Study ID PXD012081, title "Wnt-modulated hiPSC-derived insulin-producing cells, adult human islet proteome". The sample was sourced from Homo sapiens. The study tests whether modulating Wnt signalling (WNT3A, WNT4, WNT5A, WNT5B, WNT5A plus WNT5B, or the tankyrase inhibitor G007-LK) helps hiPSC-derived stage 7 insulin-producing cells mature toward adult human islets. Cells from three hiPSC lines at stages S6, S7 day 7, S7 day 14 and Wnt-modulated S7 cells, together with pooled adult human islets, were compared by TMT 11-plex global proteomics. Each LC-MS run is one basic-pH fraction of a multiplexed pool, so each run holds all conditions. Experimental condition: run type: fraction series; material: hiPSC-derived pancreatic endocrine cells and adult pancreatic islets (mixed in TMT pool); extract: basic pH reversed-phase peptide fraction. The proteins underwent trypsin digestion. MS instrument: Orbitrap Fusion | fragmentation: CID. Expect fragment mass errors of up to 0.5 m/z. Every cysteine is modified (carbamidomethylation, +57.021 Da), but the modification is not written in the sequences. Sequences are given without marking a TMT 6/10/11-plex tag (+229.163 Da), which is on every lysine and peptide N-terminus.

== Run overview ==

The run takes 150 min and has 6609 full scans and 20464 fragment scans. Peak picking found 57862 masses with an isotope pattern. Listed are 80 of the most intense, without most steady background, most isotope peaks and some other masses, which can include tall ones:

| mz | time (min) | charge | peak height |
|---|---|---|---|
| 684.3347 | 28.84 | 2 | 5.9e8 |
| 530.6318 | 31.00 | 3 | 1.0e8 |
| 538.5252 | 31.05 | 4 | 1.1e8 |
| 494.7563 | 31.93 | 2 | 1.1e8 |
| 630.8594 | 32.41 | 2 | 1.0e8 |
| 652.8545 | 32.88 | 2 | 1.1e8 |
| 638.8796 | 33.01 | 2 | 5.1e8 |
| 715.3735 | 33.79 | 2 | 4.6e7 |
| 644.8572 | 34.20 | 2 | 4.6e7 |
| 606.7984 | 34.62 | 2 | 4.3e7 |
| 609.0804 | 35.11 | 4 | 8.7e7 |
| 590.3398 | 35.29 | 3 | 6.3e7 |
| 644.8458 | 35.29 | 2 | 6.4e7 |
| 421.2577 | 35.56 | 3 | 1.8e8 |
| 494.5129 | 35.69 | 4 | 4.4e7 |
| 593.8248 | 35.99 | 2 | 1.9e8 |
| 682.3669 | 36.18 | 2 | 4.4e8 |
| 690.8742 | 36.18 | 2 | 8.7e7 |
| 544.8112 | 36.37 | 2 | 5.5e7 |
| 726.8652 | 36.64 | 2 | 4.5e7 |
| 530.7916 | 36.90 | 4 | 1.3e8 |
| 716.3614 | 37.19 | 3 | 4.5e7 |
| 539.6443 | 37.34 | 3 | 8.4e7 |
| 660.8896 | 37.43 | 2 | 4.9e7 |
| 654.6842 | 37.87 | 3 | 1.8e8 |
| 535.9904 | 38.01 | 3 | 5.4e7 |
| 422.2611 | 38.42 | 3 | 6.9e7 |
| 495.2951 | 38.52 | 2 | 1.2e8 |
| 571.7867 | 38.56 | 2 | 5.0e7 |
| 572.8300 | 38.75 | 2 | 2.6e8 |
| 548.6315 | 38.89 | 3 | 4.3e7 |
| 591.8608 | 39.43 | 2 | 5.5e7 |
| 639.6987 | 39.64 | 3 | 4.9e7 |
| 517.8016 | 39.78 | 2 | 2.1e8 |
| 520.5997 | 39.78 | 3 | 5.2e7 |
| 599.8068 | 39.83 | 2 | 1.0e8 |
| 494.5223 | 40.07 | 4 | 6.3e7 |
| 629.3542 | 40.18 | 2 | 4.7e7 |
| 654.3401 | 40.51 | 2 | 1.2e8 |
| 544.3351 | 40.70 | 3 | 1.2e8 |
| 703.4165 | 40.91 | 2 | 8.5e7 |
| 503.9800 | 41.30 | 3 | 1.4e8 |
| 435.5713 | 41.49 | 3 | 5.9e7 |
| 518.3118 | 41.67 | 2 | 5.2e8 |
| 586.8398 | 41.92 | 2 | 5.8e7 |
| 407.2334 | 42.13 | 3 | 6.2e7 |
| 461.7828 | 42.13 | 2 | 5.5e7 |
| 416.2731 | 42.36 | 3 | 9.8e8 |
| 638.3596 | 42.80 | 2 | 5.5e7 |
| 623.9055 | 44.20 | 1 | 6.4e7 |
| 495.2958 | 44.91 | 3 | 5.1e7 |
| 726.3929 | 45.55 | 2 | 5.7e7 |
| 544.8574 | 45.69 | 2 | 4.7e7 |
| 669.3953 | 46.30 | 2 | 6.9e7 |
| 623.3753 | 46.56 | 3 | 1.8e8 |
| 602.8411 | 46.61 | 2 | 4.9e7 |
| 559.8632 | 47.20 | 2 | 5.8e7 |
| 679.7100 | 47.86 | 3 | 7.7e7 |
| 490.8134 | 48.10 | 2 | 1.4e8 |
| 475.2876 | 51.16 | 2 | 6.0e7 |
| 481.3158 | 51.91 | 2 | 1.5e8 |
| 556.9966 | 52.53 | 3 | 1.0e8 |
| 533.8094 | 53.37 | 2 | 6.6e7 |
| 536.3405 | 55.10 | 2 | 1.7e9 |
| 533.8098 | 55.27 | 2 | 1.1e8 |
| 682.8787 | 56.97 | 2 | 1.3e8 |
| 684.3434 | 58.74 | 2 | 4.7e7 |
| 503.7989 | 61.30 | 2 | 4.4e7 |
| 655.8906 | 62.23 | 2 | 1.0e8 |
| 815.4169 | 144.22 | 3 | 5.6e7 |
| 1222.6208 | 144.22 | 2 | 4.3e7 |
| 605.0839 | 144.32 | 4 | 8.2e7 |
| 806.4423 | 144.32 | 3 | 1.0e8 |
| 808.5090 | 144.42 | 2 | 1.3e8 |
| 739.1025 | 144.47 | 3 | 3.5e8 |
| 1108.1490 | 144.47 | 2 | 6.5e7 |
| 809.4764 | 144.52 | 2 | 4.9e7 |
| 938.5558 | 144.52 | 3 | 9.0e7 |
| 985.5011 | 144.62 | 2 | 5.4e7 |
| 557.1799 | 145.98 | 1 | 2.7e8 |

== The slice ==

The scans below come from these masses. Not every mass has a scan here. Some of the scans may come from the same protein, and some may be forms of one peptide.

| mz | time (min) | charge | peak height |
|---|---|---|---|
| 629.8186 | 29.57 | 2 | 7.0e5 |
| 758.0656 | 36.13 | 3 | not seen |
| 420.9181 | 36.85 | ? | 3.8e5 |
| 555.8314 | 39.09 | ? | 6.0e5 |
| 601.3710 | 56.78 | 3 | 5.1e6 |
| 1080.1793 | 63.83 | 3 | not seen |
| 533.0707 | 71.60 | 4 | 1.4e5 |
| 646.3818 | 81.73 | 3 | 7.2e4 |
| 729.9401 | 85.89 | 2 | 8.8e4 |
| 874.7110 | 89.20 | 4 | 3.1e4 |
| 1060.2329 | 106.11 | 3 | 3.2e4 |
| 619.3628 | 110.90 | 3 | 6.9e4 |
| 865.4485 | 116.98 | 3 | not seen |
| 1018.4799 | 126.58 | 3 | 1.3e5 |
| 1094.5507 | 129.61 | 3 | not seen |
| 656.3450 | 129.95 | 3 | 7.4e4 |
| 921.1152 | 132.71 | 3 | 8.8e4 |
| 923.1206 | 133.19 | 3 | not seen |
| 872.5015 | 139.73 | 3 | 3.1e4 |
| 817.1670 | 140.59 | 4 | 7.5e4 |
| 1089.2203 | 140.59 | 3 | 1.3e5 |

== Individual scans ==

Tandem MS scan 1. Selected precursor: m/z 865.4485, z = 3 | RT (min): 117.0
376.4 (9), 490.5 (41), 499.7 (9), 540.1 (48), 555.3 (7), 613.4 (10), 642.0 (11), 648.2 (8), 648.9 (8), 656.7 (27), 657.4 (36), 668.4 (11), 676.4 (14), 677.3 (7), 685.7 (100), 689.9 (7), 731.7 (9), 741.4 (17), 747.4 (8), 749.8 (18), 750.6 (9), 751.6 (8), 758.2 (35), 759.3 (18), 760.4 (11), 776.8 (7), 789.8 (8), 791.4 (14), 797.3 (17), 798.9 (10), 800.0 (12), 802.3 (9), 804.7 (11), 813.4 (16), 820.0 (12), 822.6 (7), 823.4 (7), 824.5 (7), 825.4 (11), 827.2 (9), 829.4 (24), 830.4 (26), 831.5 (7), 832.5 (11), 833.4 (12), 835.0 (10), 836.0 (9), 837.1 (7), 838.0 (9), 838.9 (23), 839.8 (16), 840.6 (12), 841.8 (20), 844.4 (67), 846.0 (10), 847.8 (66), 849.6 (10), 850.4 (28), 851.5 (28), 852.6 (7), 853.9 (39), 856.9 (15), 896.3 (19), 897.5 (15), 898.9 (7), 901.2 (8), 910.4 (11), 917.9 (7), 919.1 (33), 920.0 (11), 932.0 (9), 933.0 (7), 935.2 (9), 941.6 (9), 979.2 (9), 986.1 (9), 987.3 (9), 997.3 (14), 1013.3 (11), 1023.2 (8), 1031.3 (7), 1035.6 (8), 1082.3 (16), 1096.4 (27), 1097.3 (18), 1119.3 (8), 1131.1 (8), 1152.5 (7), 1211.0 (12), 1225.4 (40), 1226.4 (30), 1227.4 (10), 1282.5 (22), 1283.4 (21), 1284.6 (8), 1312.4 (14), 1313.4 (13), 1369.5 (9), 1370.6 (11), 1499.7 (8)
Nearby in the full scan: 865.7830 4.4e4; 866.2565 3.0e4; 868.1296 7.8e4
Best match: VPEIEVTVEGPNNNN(deam)PQTSAVR
Estimated probability: 55%
Next best: VPEIEVTVEGPNNN(deam)NPQTSAVR (prob. 15%); VPEIEVTVEGPNN(deam)NNPQTSAVR (prob. 15%)
These differ only in where the modification sits.
Source protein: General transcription factor II-I (GTF2I, P78347)
Interpreted peaks (best match): b3 at 555.3 | y12++ at 656.7 | y13++ at 685.7 | b12++ at 747.4 | y14++ at 749.8 | y7 at 758.2 | y7 13C at 759.3 | b5 at 797.3 | b6 at 896.3 | b15++ at 919.1 | y9 at 987.3 | b7 at 997.3 | b17++ at 1031.3 | b8 at 1096.4 | b8 13C at 1097.3 | b21++ at 1211.0 | b10 at 1282.5 | b10 13C at 1283.4 | y12 at 1312.4 | y12 13C at 1313.4 | y13 at 1369.5

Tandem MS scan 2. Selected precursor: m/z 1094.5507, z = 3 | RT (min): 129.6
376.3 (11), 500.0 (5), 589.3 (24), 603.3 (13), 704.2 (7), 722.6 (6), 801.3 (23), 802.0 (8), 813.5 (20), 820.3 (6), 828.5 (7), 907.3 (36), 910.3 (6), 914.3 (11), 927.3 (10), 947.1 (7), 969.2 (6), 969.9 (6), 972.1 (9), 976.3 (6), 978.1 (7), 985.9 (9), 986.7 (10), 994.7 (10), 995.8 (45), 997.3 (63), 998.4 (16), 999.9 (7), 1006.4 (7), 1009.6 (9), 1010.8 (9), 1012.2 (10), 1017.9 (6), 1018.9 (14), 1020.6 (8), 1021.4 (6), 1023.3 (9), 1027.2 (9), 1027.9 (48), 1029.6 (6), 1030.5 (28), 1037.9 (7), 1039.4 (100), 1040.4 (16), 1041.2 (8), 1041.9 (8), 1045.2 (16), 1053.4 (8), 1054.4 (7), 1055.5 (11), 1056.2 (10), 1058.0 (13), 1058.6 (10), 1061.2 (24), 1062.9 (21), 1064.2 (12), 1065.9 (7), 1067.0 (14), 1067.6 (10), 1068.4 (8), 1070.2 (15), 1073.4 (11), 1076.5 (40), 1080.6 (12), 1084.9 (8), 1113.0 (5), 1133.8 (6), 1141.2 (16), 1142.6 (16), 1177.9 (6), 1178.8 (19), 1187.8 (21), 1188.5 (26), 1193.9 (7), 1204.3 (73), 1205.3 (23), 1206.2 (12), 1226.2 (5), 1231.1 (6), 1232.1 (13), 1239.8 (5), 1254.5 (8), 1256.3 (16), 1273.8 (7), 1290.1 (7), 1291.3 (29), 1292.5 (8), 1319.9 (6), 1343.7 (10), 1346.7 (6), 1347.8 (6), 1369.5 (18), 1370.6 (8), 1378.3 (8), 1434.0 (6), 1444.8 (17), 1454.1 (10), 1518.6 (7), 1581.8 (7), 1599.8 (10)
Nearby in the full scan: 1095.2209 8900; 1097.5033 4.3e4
Best match: M(ox)QNNSSPSISPNTSFTSDGSPSPLGGIK
Estimated probability: 99%
Next best: n/a
Source protein: 5'-3' exoribonuclease 2 (XRN2, Q9H0D6)
Interpreted peaks: y4 at 603.3 | y6 at 813.5 | b5 at 820.3 | b6 at 907.3 | b15-H2O++ at 910.3 | y17++ at 947.1 | b16++ at 969.9 | a7 at 976.3 | y18++ at 995.8 | y8 at 997.3 | y8 13C at 998.4 | y19++ at 1039.4 | b20-H2O++ at 1133.8 | y10 at 1141.2 | y22++ at 1188.5 | b9 at 1204.3 | b9 13C at 1205.3 | y11 at 1256.3 | b10 at 1291.3 | b10 13C at 1292.5 | y12 at 1343.7

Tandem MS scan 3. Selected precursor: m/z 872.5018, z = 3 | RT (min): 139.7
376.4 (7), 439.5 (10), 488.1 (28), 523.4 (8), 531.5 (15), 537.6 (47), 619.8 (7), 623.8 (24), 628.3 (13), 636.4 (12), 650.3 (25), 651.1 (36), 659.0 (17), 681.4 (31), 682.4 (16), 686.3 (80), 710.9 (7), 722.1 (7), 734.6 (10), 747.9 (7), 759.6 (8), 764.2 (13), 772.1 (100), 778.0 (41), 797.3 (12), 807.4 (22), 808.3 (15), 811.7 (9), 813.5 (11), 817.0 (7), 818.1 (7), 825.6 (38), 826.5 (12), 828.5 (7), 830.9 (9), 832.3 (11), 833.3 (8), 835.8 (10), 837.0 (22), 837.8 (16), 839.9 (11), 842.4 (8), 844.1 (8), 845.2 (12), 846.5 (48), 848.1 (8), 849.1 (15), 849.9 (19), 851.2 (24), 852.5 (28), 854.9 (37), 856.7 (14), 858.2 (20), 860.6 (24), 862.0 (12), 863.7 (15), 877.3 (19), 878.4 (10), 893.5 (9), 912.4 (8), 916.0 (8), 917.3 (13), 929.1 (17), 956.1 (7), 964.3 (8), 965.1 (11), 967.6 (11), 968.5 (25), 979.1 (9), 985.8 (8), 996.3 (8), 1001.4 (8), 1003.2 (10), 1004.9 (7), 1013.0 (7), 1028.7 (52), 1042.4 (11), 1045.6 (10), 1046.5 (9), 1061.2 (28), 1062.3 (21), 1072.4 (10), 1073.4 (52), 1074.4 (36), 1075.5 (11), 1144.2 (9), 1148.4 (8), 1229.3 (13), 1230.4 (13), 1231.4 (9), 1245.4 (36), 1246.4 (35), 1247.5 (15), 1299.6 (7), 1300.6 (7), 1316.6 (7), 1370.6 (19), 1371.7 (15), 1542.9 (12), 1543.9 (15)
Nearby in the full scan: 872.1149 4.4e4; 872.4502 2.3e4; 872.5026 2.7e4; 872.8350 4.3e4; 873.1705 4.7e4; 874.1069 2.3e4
Best match: RPLPALPVPEAPSPSPVPSPAPGR
Estimated probability: 90%
Next best: n/a
Source protein: Embryonal Fyn-associated substrate (EFS, O43281)
Interpreted peaks: b8++ at 537.6 | b10++ or y14-NH3++ at 650.3 | y14++ at 659.0 | y7 at 681.4 | y7 13C at 682.4 | b11++ at 686.3 | b12++ at 734.6 | b5 at 764.2 | y16++ at 772.1 | b13++ at 778.0 | y9 or b6 at 877.3 | y10 at 964.3 | y21-H2O++ at 1001.4 | y11 at 1061.2 | y11 13C at 1062.3 | b8 at 1073.4 | b8 13C at 1074.4 | b21++ at 1144.2 | y12 at 1148.4 | y13 at 1245.4 | y13 13C at 1246.4 | b10 at 1299.6 | y14 at 1316.6 | b11 at 1370.6 | b11 13C at 1371.7

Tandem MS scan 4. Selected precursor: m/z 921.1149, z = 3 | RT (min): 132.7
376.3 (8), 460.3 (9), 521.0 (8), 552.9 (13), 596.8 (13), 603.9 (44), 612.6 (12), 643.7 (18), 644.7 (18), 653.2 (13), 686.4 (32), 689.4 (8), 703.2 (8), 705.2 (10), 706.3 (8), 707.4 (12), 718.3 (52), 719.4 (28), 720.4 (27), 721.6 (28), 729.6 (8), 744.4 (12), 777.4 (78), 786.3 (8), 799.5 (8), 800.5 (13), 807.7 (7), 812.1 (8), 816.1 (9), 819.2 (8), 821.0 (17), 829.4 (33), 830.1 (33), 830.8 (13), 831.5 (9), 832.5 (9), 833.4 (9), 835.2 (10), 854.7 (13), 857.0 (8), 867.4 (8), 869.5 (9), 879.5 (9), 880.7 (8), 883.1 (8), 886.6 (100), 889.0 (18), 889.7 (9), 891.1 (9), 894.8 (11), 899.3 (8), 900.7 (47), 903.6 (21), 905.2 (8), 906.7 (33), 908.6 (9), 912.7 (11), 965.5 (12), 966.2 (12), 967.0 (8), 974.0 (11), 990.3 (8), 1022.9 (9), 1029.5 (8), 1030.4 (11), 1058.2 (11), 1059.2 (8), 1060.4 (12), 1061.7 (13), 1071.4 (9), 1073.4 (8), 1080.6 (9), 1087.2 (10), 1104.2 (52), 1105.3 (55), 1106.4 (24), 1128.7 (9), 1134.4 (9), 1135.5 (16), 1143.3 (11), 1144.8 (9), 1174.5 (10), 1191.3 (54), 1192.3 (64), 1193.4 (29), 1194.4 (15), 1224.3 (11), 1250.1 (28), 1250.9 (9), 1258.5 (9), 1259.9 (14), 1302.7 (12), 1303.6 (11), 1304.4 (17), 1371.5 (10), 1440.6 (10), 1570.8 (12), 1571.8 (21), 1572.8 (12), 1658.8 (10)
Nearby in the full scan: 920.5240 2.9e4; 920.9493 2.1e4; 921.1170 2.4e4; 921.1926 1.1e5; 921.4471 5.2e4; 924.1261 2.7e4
Best match: DMNQPSSSFFSISPTSNSSATIAR
Estimated probability: 90%
Next best: n/a
Source protein: Double-stranded RNA-binding protein Staufen homolog 2 (STAU2, Q9NUL3)
Interpreted peaks: y4 at 460.3 | y13++ at 653.2 | y7 at 705.2 | b4 at 718.3 | b4 13C at 719.4 | b12++ at 786.3 | y8 at 819.2 | b13++ at 829.4 | y17++ at 886.6 | y9 at 906.7 | y19++ at 974.0 | y20++ at 1022.9 | y11 at 1104.2 | y22++ at 1143.3 | y12 at 1191.3 | b22++ at 1258.5 | y13 at 1304.4 | b11-NH3 at 1440.6

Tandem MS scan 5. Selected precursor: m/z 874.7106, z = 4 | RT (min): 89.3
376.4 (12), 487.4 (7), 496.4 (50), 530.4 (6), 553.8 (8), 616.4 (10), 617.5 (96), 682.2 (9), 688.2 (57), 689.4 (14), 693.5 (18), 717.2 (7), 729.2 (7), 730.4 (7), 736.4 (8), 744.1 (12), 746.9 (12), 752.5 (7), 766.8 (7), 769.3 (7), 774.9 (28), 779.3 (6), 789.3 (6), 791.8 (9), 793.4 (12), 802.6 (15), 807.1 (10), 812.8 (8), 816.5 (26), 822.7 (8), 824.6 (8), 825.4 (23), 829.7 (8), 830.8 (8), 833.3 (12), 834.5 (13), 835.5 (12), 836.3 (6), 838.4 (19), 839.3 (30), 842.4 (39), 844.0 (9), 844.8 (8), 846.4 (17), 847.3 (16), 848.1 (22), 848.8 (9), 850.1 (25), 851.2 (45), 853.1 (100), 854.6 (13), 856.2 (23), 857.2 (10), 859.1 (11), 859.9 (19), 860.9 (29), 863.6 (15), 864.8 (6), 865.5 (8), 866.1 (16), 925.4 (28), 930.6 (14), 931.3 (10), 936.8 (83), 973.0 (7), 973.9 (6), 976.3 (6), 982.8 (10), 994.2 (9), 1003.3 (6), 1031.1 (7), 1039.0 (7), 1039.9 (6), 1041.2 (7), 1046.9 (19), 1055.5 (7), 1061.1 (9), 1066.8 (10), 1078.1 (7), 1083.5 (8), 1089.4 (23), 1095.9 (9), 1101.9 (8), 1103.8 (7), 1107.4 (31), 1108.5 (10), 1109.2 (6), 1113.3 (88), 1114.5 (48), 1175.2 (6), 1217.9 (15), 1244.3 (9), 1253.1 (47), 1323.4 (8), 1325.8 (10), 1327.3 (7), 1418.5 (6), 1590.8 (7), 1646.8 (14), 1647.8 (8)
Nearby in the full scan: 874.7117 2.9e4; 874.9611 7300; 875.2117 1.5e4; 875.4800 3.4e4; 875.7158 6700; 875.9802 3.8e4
Best match: TGQGDYPLNNELDKEQEDVASTTRK
Estimated probability: 99%
Next best: n/a
Source protein: E3 UFM1-protein ligase 1 (UFL1, O94874)
Interpreted peaks: y1 at 376.4 | y7++ at 496.4 | y8++ at 553.8 | y3-NH3 at 616.4 | y12+++ at 617.5 | b5 at 688.2 | b5 13C at 689.4 | y14+++ at 693.5 | y11++ at 746.9 | b6-H2O at 833.3 | b6 at 851.2 | y12++ at 925.4 | y20+++ at 936.8 | b18-H2O++ at 1244.3 | b18++ at 1253.1 | y19++ at 1323.4 | b11 at 1418.5 | b13 at 1646.8 | b13 13C at 1647.8

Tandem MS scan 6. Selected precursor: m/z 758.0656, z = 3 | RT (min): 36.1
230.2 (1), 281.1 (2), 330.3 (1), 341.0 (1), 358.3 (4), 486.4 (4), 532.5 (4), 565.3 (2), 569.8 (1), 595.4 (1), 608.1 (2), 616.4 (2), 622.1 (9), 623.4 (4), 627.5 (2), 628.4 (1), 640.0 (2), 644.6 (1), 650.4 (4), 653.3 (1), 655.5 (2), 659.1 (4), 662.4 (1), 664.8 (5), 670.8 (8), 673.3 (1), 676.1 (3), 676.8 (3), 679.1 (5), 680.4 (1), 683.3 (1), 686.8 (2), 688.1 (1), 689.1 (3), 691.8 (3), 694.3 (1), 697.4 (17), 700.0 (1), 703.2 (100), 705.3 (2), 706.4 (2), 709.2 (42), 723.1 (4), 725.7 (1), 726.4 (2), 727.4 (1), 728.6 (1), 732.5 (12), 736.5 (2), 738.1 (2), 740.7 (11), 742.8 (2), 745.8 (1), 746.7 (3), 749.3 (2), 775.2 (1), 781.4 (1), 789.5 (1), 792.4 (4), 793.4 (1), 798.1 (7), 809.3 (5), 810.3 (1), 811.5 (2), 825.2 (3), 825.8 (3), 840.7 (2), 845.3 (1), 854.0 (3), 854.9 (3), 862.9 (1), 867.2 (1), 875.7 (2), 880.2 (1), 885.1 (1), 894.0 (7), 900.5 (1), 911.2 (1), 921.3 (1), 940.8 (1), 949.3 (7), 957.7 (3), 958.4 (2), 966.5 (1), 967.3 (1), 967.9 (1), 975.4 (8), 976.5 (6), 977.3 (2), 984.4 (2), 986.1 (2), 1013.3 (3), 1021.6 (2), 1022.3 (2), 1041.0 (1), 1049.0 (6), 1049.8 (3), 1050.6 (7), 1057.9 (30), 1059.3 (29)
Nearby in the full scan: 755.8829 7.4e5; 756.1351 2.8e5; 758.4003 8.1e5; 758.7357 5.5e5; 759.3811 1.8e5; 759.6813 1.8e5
Best match: QQHGEANKENIRQDF
Estimated probability: 99%
Next best: n/a
Source protein: Pre-mRNA-splicing factor SPF27 (BCAS2, O75934)
Interpreted peaks: b1 at 358.3 | b2 at 486.4 | b12+++ at 622.1 | b14+++ at 703.2 | b9++ at 740.7 | b10++ at 798.1 | y13++ at 894.0

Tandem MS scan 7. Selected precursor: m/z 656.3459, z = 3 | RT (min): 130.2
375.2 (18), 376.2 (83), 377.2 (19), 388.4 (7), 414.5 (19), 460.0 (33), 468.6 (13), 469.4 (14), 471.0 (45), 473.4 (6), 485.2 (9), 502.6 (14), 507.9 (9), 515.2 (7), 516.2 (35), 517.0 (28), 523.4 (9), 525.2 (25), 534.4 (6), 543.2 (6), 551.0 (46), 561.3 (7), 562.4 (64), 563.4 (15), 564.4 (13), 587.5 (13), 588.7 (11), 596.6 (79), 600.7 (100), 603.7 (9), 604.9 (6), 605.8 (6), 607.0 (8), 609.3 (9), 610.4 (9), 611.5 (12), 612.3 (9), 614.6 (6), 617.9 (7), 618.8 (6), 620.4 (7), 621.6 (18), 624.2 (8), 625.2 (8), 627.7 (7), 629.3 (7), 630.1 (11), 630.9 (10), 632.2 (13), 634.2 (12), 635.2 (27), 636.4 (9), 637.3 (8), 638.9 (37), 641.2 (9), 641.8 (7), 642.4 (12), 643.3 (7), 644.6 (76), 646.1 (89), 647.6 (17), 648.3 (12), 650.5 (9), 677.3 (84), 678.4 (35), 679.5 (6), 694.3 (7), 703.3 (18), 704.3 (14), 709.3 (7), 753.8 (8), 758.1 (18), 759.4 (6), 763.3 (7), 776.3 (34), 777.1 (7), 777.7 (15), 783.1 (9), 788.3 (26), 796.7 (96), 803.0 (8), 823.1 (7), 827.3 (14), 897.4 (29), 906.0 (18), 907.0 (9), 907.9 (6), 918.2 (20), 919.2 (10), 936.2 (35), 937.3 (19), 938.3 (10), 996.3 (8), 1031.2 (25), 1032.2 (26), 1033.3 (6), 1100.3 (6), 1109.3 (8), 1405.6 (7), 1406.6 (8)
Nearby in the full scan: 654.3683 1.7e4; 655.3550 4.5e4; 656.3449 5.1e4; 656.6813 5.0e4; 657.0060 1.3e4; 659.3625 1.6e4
Best match: VESVNCICVDWK
Estimated probability: 99%
Next best: n/a
Source protein: Pancreatic triacylglycerol lipase (PNLIP, P16233)
Interpreted peaks: y1 at 376.2 | y1 13C at 377.2 | b6++ at 460.0 | y5++ at 468.6 | b7++ at 516.2 | y6++ at 525.2 | y2 at 562.4 | y2 13C at 563.4 | b8++ at 596.6 | b9++ at 646.1 | parent-H2O+++ at 650.5 | y3 at 677.3 | y3 13C at 678.4 | b10-H2O++ at 694.3 | y4-NH3 at 759.4 | y4 at 776.3 | y4 13C at 777.1 | b11++ at 796.7 | b6 at 918.2 | b6 13C at 919.2 | y5 at 936.2 | y5 13C at 937.3 | b10 at 1405.6

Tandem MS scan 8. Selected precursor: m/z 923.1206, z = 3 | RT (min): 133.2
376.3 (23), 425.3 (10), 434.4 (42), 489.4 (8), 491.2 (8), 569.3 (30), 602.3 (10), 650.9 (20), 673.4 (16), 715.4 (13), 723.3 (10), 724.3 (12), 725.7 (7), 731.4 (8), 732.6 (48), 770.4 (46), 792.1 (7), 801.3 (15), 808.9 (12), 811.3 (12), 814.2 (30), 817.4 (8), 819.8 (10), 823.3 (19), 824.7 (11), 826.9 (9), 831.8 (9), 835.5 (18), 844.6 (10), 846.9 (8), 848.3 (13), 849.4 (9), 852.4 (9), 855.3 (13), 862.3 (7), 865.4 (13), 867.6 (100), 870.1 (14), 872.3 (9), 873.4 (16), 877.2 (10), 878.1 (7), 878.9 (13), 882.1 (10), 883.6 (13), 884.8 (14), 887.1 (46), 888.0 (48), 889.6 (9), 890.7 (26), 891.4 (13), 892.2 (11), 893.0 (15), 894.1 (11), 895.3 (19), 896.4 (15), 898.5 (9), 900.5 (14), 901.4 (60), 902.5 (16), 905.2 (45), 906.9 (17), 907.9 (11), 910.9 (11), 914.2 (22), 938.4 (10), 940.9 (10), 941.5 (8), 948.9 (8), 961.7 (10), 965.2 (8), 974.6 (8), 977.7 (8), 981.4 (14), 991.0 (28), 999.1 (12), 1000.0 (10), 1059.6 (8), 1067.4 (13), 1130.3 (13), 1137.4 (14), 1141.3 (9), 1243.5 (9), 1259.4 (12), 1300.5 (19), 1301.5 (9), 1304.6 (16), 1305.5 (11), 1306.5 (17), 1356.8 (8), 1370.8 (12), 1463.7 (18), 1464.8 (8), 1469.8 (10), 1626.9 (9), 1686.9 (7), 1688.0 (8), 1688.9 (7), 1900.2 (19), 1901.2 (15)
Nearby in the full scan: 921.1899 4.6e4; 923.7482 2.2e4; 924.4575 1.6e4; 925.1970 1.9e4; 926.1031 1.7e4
Best match: YVTMVENAYYYCNPPPAEK
Estimated probability: 99%
Next best: n/a
Source protein: Regulator of nonsense transcripts 2 (UPF2, Q9HAU5)
Interpreted peaks: y1 at 376.3 | y6++ at 434.4 | y7++ at 491.2 | b9++ at 650.9 | y4 at 673.4 | b10-H2O++ at 723.3 | b4 at 724.3 | b10++ at 732.6 | y5 at 770.4 | b5 at 823.3 | y6 at 867.6 | y9 at 1304.6 | y9 13C at 1305.5 | b10 at 1463.7 | b10 13C at 1464.8 | b11 at 1626.9

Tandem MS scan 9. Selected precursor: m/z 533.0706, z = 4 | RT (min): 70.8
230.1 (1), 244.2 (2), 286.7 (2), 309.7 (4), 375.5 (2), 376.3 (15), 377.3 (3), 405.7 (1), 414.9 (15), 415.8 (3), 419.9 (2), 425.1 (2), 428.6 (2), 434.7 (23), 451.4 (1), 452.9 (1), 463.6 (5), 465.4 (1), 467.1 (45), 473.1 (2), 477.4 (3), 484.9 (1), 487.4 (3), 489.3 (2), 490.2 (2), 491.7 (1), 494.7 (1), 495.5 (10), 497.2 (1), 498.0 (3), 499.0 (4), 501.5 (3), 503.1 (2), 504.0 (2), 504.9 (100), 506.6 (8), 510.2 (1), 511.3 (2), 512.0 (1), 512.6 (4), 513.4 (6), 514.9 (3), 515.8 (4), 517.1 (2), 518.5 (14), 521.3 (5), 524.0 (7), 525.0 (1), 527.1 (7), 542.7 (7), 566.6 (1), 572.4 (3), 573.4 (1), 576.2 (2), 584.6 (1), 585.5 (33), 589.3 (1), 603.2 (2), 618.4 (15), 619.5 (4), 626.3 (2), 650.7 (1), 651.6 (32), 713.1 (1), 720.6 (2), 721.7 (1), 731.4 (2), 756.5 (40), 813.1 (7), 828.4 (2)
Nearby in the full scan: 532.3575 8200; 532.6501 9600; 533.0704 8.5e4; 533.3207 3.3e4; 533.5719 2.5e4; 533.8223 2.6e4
Best match: RITMMSRPPVLLEK
Estimated probability: 35%
Next best: n/a
Source protein: Protein wntless homolog (WLS, Q5T9L3), if the peptide is right
Interpreted peaks: y1 at 376.3 | y1 13C at 377.3 | y10+++ or b10+++ at 467.1 | y2 or b11+++ at 504.9 | y7++ at 512.6 | b13+++ at 585.5 | y3 at 618.4 | y3 13C at 619.5 | b11++ at 756.5 | b12++ at 813.1

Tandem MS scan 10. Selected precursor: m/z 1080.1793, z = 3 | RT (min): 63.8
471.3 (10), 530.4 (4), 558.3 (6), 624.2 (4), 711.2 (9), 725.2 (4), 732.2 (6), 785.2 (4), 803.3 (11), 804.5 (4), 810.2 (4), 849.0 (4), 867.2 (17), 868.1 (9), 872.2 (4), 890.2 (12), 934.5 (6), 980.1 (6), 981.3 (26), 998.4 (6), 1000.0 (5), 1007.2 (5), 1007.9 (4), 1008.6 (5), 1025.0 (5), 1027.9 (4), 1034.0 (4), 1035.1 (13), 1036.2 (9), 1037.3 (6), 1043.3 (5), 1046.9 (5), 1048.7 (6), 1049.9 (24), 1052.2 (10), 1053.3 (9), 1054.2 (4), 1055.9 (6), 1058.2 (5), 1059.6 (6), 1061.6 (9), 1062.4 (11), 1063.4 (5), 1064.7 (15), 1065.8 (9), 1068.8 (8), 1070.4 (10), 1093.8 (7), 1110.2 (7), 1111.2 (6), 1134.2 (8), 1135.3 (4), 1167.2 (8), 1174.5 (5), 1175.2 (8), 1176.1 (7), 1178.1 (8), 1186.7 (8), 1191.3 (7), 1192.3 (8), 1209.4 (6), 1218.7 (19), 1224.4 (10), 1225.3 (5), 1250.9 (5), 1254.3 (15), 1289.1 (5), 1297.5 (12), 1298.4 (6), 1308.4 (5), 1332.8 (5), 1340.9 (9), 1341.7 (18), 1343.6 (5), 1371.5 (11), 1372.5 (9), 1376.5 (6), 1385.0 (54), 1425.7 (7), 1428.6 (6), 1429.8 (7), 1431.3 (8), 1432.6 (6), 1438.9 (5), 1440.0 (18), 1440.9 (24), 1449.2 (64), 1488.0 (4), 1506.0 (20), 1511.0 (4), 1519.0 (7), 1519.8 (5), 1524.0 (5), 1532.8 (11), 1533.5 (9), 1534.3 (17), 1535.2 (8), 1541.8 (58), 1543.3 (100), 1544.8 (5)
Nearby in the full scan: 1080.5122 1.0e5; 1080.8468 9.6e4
Best match: LQSSSASYGGGFGGGSCQLGGGR(me)GVSTCSTR
Estimated probability: 80%
Next best: n/a
Source protein: Keratin, type I cytoskeletal 13 (KRT13, P13646) (or a close relative), a common contaminant, if the peptide is right
Interpreted peaks: b2 at 471.3 | b3 at 558.3 | y5 at 624.2 | y6 at 711.2 | b5 at 732.2 | b6 at 803.3 | b6 13C at 804.5 | y7 at 810.2 | y8 at 867.2 | y8 13C at 868.1 | b7 at 890.2 | y19++ at 934.5 | y20++ at 1007.9 | y25++ at 1218.7 | b11 at 1224.4 | b11 13C at 1225.3 | y26++ at 1254.3 | y27++ at 1297.5 | y28++ at 1340.9 | b12 at 1371.5 | b12 13C at 1372.5 | y29++ at 1385.0 | b13 at 1428.6 | y14-NH3 at 1432.6 | b30++ at 1532.8

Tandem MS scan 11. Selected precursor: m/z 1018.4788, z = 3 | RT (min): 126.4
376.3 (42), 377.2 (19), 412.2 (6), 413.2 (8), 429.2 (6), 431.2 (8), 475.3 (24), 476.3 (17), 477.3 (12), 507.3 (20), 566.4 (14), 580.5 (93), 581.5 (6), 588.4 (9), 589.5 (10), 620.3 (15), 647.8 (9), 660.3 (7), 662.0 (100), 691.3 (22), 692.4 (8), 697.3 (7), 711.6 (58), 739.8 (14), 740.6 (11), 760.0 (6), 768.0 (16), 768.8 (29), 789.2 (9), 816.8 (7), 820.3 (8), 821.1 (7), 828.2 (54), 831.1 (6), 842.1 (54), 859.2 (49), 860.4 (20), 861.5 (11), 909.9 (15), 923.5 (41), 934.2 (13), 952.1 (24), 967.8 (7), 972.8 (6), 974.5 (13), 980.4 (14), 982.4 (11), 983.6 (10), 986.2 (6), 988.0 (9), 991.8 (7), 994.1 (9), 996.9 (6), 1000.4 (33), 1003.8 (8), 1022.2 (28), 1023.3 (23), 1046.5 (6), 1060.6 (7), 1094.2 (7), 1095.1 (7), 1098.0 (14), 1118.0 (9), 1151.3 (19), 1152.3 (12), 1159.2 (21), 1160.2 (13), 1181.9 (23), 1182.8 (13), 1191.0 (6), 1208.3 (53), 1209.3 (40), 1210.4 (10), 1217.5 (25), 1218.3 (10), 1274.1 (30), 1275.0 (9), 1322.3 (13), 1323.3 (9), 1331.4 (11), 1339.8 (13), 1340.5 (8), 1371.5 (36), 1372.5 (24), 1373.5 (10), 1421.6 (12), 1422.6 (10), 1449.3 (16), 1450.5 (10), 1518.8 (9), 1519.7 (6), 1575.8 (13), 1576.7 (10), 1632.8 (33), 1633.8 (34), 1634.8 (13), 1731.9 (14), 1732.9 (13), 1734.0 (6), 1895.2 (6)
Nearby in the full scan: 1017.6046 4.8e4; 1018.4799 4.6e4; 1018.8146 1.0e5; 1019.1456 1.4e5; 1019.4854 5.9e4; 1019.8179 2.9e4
Best match: YYSSEYHYVGGFYGGCNEALMK
Estimated probability: 99%
Next best: n/a
Source protein: Dipeptidyl peptidase 1 (CTSC, P53634)
Interpreted peaks: y1 at 376.3 | y2 at 507.3 | b7++ at 580.5 | y3 at 620.3 | b8++ at 662.0 | y4 at 691.3 | y4 13C at 692.4 | b9++ at 711.6 | b10++ at 739.8 | b11++ at 768.8 | y13++ at 816.8 | y5 at 820.3 | b12++ at 842.1 | b5 at 859.2 | b5 13C at 860.4 | b13++ at 923.5 | y6 at 934.2 | b14++ at 952.1 | b15++ at 980.4 | b6 at 1022.2 | b16++ at 1060.6 | y7 at 1094.2 | y17++ at 1098.0 | y8 at 1151.3 | y8 13C at 1152.3 | b7 at 1159.2 | b7 13C at 1160.2 | b18++ at 1181.9 | y9 at 1208.3 | y9 13C at 1209.3 | b19++ at 1217.5 | b20++ at 1274.1 | b21++ at 1339.8 | y10 at 1371.5 | y10 13C at 1372.5 | b9 at 1421.6 | b9 13C at 1422.6 | y11 at 1518.8 | y11 13C at 1519.7 | y12 at 1575.8 | y12 13C at 1576.7 | y13 at 1632.8 | y13 13C at 1633.8

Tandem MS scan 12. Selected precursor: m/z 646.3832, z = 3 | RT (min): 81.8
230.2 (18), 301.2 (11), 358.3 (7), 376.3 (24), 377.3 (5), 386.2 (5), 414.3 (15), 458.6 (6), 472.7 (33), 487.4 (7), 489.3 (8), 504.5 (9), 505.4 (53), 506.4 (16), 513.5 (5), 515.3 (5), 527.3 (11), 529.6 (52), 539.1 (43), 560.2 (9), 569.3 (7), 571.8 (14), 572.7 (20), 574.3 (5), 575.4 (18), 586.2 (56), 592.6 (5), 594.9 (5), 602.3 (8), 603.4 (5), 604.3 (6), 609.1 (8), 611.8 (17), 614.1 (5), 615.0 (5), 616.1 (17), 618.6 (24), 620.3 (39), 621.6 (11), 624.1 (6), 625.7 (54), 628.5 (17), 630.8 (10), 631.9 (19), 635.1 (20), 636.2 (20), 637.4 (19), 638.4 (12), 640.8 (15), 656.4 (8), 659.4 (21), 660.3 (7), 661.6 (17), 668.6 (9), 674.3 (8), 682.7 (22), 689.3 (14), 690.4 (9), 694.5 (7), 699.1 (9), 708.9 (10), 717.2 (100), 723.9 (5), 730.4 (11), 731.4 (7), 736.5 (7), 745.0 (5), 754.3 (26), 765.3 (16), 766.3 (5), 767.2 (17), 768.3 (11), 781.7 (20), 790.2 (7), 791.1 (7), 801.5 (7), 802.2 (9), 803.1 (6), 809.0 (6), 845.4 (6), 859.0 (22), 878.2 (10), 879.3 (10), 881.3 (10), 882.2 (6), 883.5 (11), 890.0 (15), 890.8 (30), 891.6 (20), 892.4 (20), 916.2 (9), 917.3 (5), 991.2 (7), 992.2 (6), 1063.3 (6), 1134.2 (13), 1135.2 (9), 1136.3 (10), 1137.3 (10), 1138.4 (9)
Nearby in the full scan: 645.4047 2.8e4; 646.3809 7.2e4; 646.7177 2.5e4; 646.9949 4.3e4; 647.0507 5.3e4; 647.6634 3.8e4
Best match: QKVENLFN(deam)EK
Estimated probability: 99%
Next best: n/a
Source protein: General transcription factor II-I (GTF2I, P78347)
Interpreted peaks: y1 at 376.3 | y1 13C at 377.3 | b4++ at 472.7 | y2-H2O at 487.4 | y2 at 505.4 | y2 13C at 506.4 | b5++ at 529.6 | b6++ at 586.2 | y3-H2O at 602.3 | y8++ at 611.8 | y3 at 620.3 | b7++ at 659.4 | b8++ at 717.2 | b9++ or y9-H2O++ at 781.7

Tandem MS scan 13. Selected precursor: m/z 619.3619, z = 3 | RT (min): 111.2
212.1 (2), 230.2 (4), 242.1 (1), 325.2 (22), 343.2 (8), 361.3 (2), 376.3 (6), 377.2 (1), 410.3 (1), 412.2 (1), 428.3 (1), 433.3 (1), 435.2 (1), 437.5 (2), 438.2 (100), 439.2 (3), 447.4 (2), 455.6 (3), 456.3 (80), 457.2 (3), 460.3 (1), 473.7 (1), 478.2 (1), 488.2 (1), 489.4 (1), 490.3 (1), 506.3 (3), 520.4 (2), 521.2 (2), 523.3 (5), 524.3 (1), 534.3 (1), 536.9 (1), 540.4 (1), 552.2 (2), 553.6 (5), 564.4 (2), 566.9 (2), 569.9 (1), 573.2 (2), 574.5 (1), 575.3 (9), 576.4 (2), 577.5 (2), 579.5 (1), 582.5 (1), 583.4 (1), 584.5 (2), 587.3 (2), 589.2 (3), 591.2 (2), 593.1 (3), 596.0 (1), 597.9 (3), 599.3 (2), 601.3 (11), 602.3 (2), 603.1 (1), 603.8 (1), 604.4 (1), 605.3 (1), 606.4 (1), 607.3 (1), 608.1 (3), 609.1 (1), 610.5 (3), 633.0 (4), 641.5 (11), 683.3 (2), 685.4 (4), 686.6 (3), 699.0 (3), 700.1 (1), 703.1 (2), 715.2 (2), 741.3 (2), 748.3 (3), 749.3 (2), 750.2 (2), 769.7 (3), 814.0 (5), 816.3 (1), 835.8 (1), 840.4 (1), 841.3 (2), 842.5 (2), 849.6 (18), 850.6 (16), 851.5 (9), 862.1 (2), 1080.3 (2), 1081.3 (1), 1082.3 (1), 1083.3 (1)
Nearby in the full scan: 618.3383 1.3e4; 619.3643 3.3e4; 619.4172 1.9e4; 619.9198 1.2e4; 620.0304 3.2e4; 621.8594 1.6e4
Best match: MVDQLFCKK
Estimated probability: 90%
Next best: n/a
Source protein: General transcription factor II-I (GTF2I, P78347)
Interpreted peaks: b4-H2O++ at 343.2 | y1 at 376.3 | y1 13C at 377.2 | b3 at 575.3 | b3 13C at 576.4 | y5++ at 577.5 | y6++ at 641.5 | b4-H2O at 685.4 | y7++ at 699.0

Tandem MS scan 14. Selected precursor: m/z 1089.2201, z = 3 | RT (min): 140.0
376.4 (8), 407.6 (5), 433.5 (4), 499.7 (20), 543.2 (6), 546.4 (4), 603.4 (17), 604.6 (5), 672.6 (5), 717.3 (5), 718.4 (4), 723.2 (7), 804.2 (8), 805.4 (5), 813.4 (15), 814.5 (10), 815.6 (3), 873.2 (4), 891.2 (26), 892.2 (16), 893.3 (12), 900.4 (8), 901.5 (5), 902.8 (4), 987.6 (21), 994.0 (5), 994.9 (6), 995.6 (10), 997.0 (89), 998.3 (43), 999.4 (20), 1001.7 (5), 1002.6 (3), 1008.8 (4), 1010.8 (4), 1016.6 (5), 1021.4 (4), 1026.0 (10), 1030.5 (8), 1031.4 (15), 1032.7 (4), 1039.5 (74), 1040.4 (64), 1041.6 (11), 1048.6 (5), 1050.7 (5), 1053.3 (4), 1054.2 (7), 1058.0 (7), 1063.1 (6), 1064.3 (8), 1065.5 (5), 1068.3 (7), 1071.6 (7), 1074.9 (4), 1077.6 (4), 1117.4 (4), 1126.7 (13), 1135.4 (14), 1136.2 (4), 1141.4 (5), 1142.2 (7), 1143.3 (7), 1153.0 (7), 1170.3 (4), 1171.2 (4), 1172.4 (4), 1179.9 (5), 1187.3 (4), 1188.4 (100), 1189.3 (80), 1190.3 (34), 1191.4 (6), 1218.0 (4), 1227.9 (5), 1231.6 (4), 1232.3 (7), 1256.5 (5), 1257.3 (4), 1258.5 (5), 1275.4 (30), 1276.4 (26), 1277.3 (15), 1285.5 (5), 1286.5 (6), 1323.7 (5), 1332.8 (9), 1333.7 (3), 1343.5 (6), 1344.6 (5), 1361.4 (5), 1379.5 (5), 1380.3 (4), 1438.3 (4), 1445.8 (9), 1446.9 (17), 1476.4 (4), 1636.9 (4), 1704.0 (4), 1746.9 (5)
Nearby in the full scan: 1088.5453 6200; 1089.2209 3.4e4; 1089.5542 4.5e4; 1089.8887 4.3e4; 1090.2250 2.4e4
Compared with scan 2, this peptide measures about 15.99 Da lighter. Recurring here: scan 2's y4, y6, y11, y12 and y19++. Shifted by that mass: scan 2's b5 to 804.2, b6 to 891.2.
Best match: MQNNSSPSISPNTSFTSDGSPSPLGGIK
Estimated probability: 99%
Next best: n/a
Source protein: 5'-3' exoribonuclease 2 (XRN2, Q9H0D6)
Interpreted peaks: y8++ at 499.7 | y3 at 546.4 | y4 at 603.4 | y4 13C at 604.6 | b4 at 717.3 | b5 at 804.2 | y6 at 813.4 | y6 13C at 814.5 | b6-H2O at 873.2 | b6 at 891.2 | b6 13C at 892.2 | y7 at 900.4 | y7 13C at 901.5 | b17-H2O++ or b17-NH3++ at 997.0 | y19-H2O++ at 1030.5 | y19++ at 1039.5 | b20++ at 1135.4 | b9 or y22++ at 1188.4 | y23++ at 1231.6 | y11 at 1256.5 | y11 13C at 1257.3 | b10-NH3 at 1258.5 | b10 or b23++ at 1275.4 | y12 at 1343.5 | y12 13C at 1344.6 | b27++ at 1445.8

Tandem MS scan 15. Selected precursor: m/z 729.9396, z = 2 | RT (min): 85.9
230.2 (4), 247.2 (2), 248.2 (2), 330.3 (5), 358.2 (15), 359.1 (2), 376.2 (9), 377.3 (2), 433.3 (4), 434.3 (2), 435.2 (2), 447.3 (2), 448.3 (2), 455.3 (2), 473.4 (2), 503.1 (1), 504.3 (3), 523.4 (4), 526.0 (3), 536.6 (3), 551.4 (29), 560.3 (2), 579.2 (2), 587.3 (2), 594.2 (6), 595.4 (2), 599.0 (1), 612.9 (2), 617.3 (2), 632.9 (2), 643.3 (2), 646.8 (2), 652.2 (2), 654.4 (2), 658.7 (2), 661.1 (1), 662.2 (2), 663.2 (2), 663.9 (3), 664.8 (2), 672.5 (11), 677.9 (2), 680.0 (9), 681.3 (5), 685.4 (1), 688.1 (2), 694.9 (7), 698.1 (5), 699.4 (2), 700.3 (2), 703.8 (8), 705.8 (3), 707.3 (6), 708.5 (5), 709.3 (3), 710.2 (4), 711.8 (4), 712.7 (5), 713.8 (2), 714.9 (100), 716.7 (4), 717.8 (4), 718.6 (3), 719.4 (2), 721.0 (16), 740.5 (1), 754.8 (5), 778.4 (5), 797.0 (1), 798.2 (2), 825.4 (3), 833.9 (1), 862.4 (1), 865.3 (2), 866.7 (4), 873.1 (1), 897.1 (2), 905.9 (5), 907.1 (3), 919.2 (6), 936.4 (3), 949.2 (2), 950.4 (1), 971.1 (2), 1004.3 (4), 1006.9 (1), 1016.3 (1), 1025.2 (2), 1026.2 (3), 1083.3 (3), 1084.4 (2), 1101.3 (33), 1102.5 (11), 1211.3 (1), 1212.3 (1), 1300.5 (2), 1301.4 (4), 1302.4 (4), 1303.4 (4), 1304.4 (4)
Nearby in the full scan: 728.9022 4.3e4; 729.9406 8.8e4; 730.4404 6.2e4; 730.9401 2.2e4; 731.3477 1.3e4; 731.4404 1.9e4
Best match: QPPEALAFK
Estimated probability: 99%
Next best: n/a
Source protein: Left-right determination factor 1 (LEFTY1, O75610)
Interpreted peaks: b1 at 358.2 | y1 at 376.2 | y1 13C at 377.3 | y2 at 523.4 | y8++ at 551.4 | y3 at 594.2 | y3 13C at 595.4 | b4 at 681.3 | y4 at 707.3 | parent-H2O++ at 721.0 | y5 at 778.4 | b7 at 936.4 | y8 at 1101.3 | y8 13C at 1102.5

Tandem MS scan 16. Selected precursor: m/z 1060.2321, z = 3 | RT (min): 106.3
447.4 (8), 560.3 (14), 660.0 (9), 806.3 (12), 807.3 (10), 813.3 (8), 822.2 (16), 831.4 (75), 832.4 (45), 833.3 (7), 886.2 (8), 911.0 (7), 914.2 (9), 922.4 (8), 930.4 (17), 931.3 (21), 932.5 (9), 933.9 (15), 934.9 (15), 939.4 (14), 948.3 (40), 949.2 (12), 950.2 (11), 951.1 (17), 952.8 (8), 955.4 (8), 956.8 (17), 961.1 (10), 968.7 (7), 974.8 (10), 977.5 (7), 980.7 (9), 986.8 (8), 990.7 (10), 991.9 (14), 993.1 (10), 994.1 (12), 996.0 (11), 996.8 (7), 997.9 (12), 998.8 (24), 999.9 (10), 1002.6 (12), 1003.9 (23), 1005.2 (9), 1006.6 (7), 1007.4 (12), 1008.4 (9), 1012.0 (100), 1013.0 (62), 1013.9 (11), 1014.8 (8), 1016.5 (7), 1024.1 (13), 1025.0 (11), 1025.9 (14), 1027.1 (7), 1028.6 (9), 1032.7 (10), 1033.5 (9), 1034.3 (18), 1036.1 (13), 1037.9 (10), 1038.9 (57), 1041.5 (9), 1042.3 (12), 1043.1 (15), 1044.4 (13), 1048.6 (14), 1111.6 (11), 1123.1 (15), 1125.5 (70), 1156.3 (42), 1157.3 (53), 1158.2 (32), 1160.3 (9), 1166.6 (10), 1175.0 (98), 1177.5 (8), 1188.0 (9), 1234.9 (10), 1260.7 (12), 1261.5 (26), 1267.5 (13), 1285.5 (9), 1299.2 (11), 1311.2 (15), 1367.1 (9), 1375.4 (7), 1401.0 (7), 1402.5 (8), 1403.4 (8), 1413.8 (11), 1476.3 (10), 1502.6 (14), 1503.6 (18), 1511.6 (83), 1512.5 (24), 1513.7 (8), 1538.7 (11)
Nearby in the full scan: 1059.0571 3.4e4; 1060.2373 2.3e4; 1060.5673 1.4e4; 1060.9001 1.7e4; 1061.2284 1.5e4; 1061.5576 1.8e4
Best match: SNEVFQESEEEKQPEVPSSLAK
Estimated probability: 99%
Next best: n/a
Source protein: Protein Niban 1 (NIBAN1, Q9BZQ8)
Interpreted peaks: y2 at 447.4 | y3 or b3 at 560.3 | b5 at 806.3 | y6 at 831.4 | y6 13C at 832.4 | y12++ at 886.2 | y7 at 930.4 | b12++ at 948.3 | b13++ at 1012.0 | y8-H2O at 1041.5 | y16++ at 1123.1 | b15++ at 1125.5 | y9 at 1156.3 | b16++ at 1175.0 | y18++ at 1260.7 | b9-H2O at 1261.5 | b21++ at 1402.5

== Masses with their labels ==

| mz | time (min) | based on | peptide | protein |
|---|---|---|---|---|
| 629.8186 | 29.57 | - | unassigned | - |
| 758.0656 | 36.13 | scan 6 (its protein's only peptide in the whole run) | QQHGEANKENIRQDF | BCAS2 (rests on one peptide) |
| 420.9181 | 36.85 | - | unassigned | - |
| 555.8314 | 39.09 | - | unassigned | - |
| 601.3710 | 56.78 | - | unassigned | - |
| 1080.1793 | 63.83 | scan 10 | LQSSSASYGGGFGGGSCQLGGGR(me)GVSTCSTR (uncertain) | KRT13 (or a close relative), a contaminant, if the peptide is right |
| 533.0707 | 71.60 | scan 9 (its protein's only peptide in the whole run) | RITMMSRPPVLLEK (only a guess) | WLS, if the peptide is right (rests on one peptide) |
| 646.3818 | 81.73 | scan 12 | QKVENLFN(deam)EK | GTF2I |
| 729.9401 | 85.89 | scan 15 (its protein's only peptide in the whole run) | QPPEALAFK | LEFTY1 (rests on one peptide) |
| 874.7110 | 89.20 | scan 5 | TGQGDYPLNNELDKEQEDVASTTRK | UFL1 |
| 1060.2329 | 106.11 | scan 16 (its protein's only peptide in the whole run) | SNEVFQESEEEKQPEVPSSLAK | NIBAN1 (rests on one peptide) |
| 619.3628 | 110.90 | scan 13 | MVDQLFCKK | GTF2I |
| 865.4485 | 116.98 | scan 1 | VPEIEVTVEGPNNNN(deam)PQTSAVR (site uncertain) | GTF2I |
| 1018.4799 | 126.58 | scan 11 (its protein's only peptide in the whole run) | YYSSEYHYVGGFYGGCNEALMK | CTSC (rests on one peptide) |
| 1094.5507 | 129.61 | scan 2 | M(ox)QNNSSPSISPNTSFTSDGSPSPLGGIK | XRN2 |
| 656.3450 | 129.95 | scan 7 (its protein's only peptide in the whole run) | VESVNCICVDWK | PNLIP (rests on one peptide) |
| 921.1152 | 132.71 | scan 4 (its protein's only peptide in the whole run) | DMNQPSSSFFSISPTSNSSATIAR | STAU2 (rests on one peptide) |
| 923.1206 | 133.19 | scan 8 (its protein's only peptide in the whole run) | YVTMVENAYYYCNPPPAEK | UPF2 (rests on one peptide) |
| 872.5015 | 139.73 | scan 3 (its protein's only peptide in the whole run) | RPLPALPVPEAPSPSPVPSPAPGR | EFS (rests on one peptide) |
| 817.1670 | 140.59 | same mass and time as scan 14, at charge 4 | MQNNSSPSISPNTSFTSDGSPSPLGGIK | XRN2 |
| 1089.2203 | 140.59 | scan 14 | MQNNSSPSISPNTSFTSDGSPSPLGGIK | XRN2 |

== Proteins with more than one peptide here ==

- Scans 1, 12 and 13: 3 peptides of General transcription factor II-I (GTF2I, P78347). These scans cover residues 469-477, 681-702 and 735-744 of its 998 residues.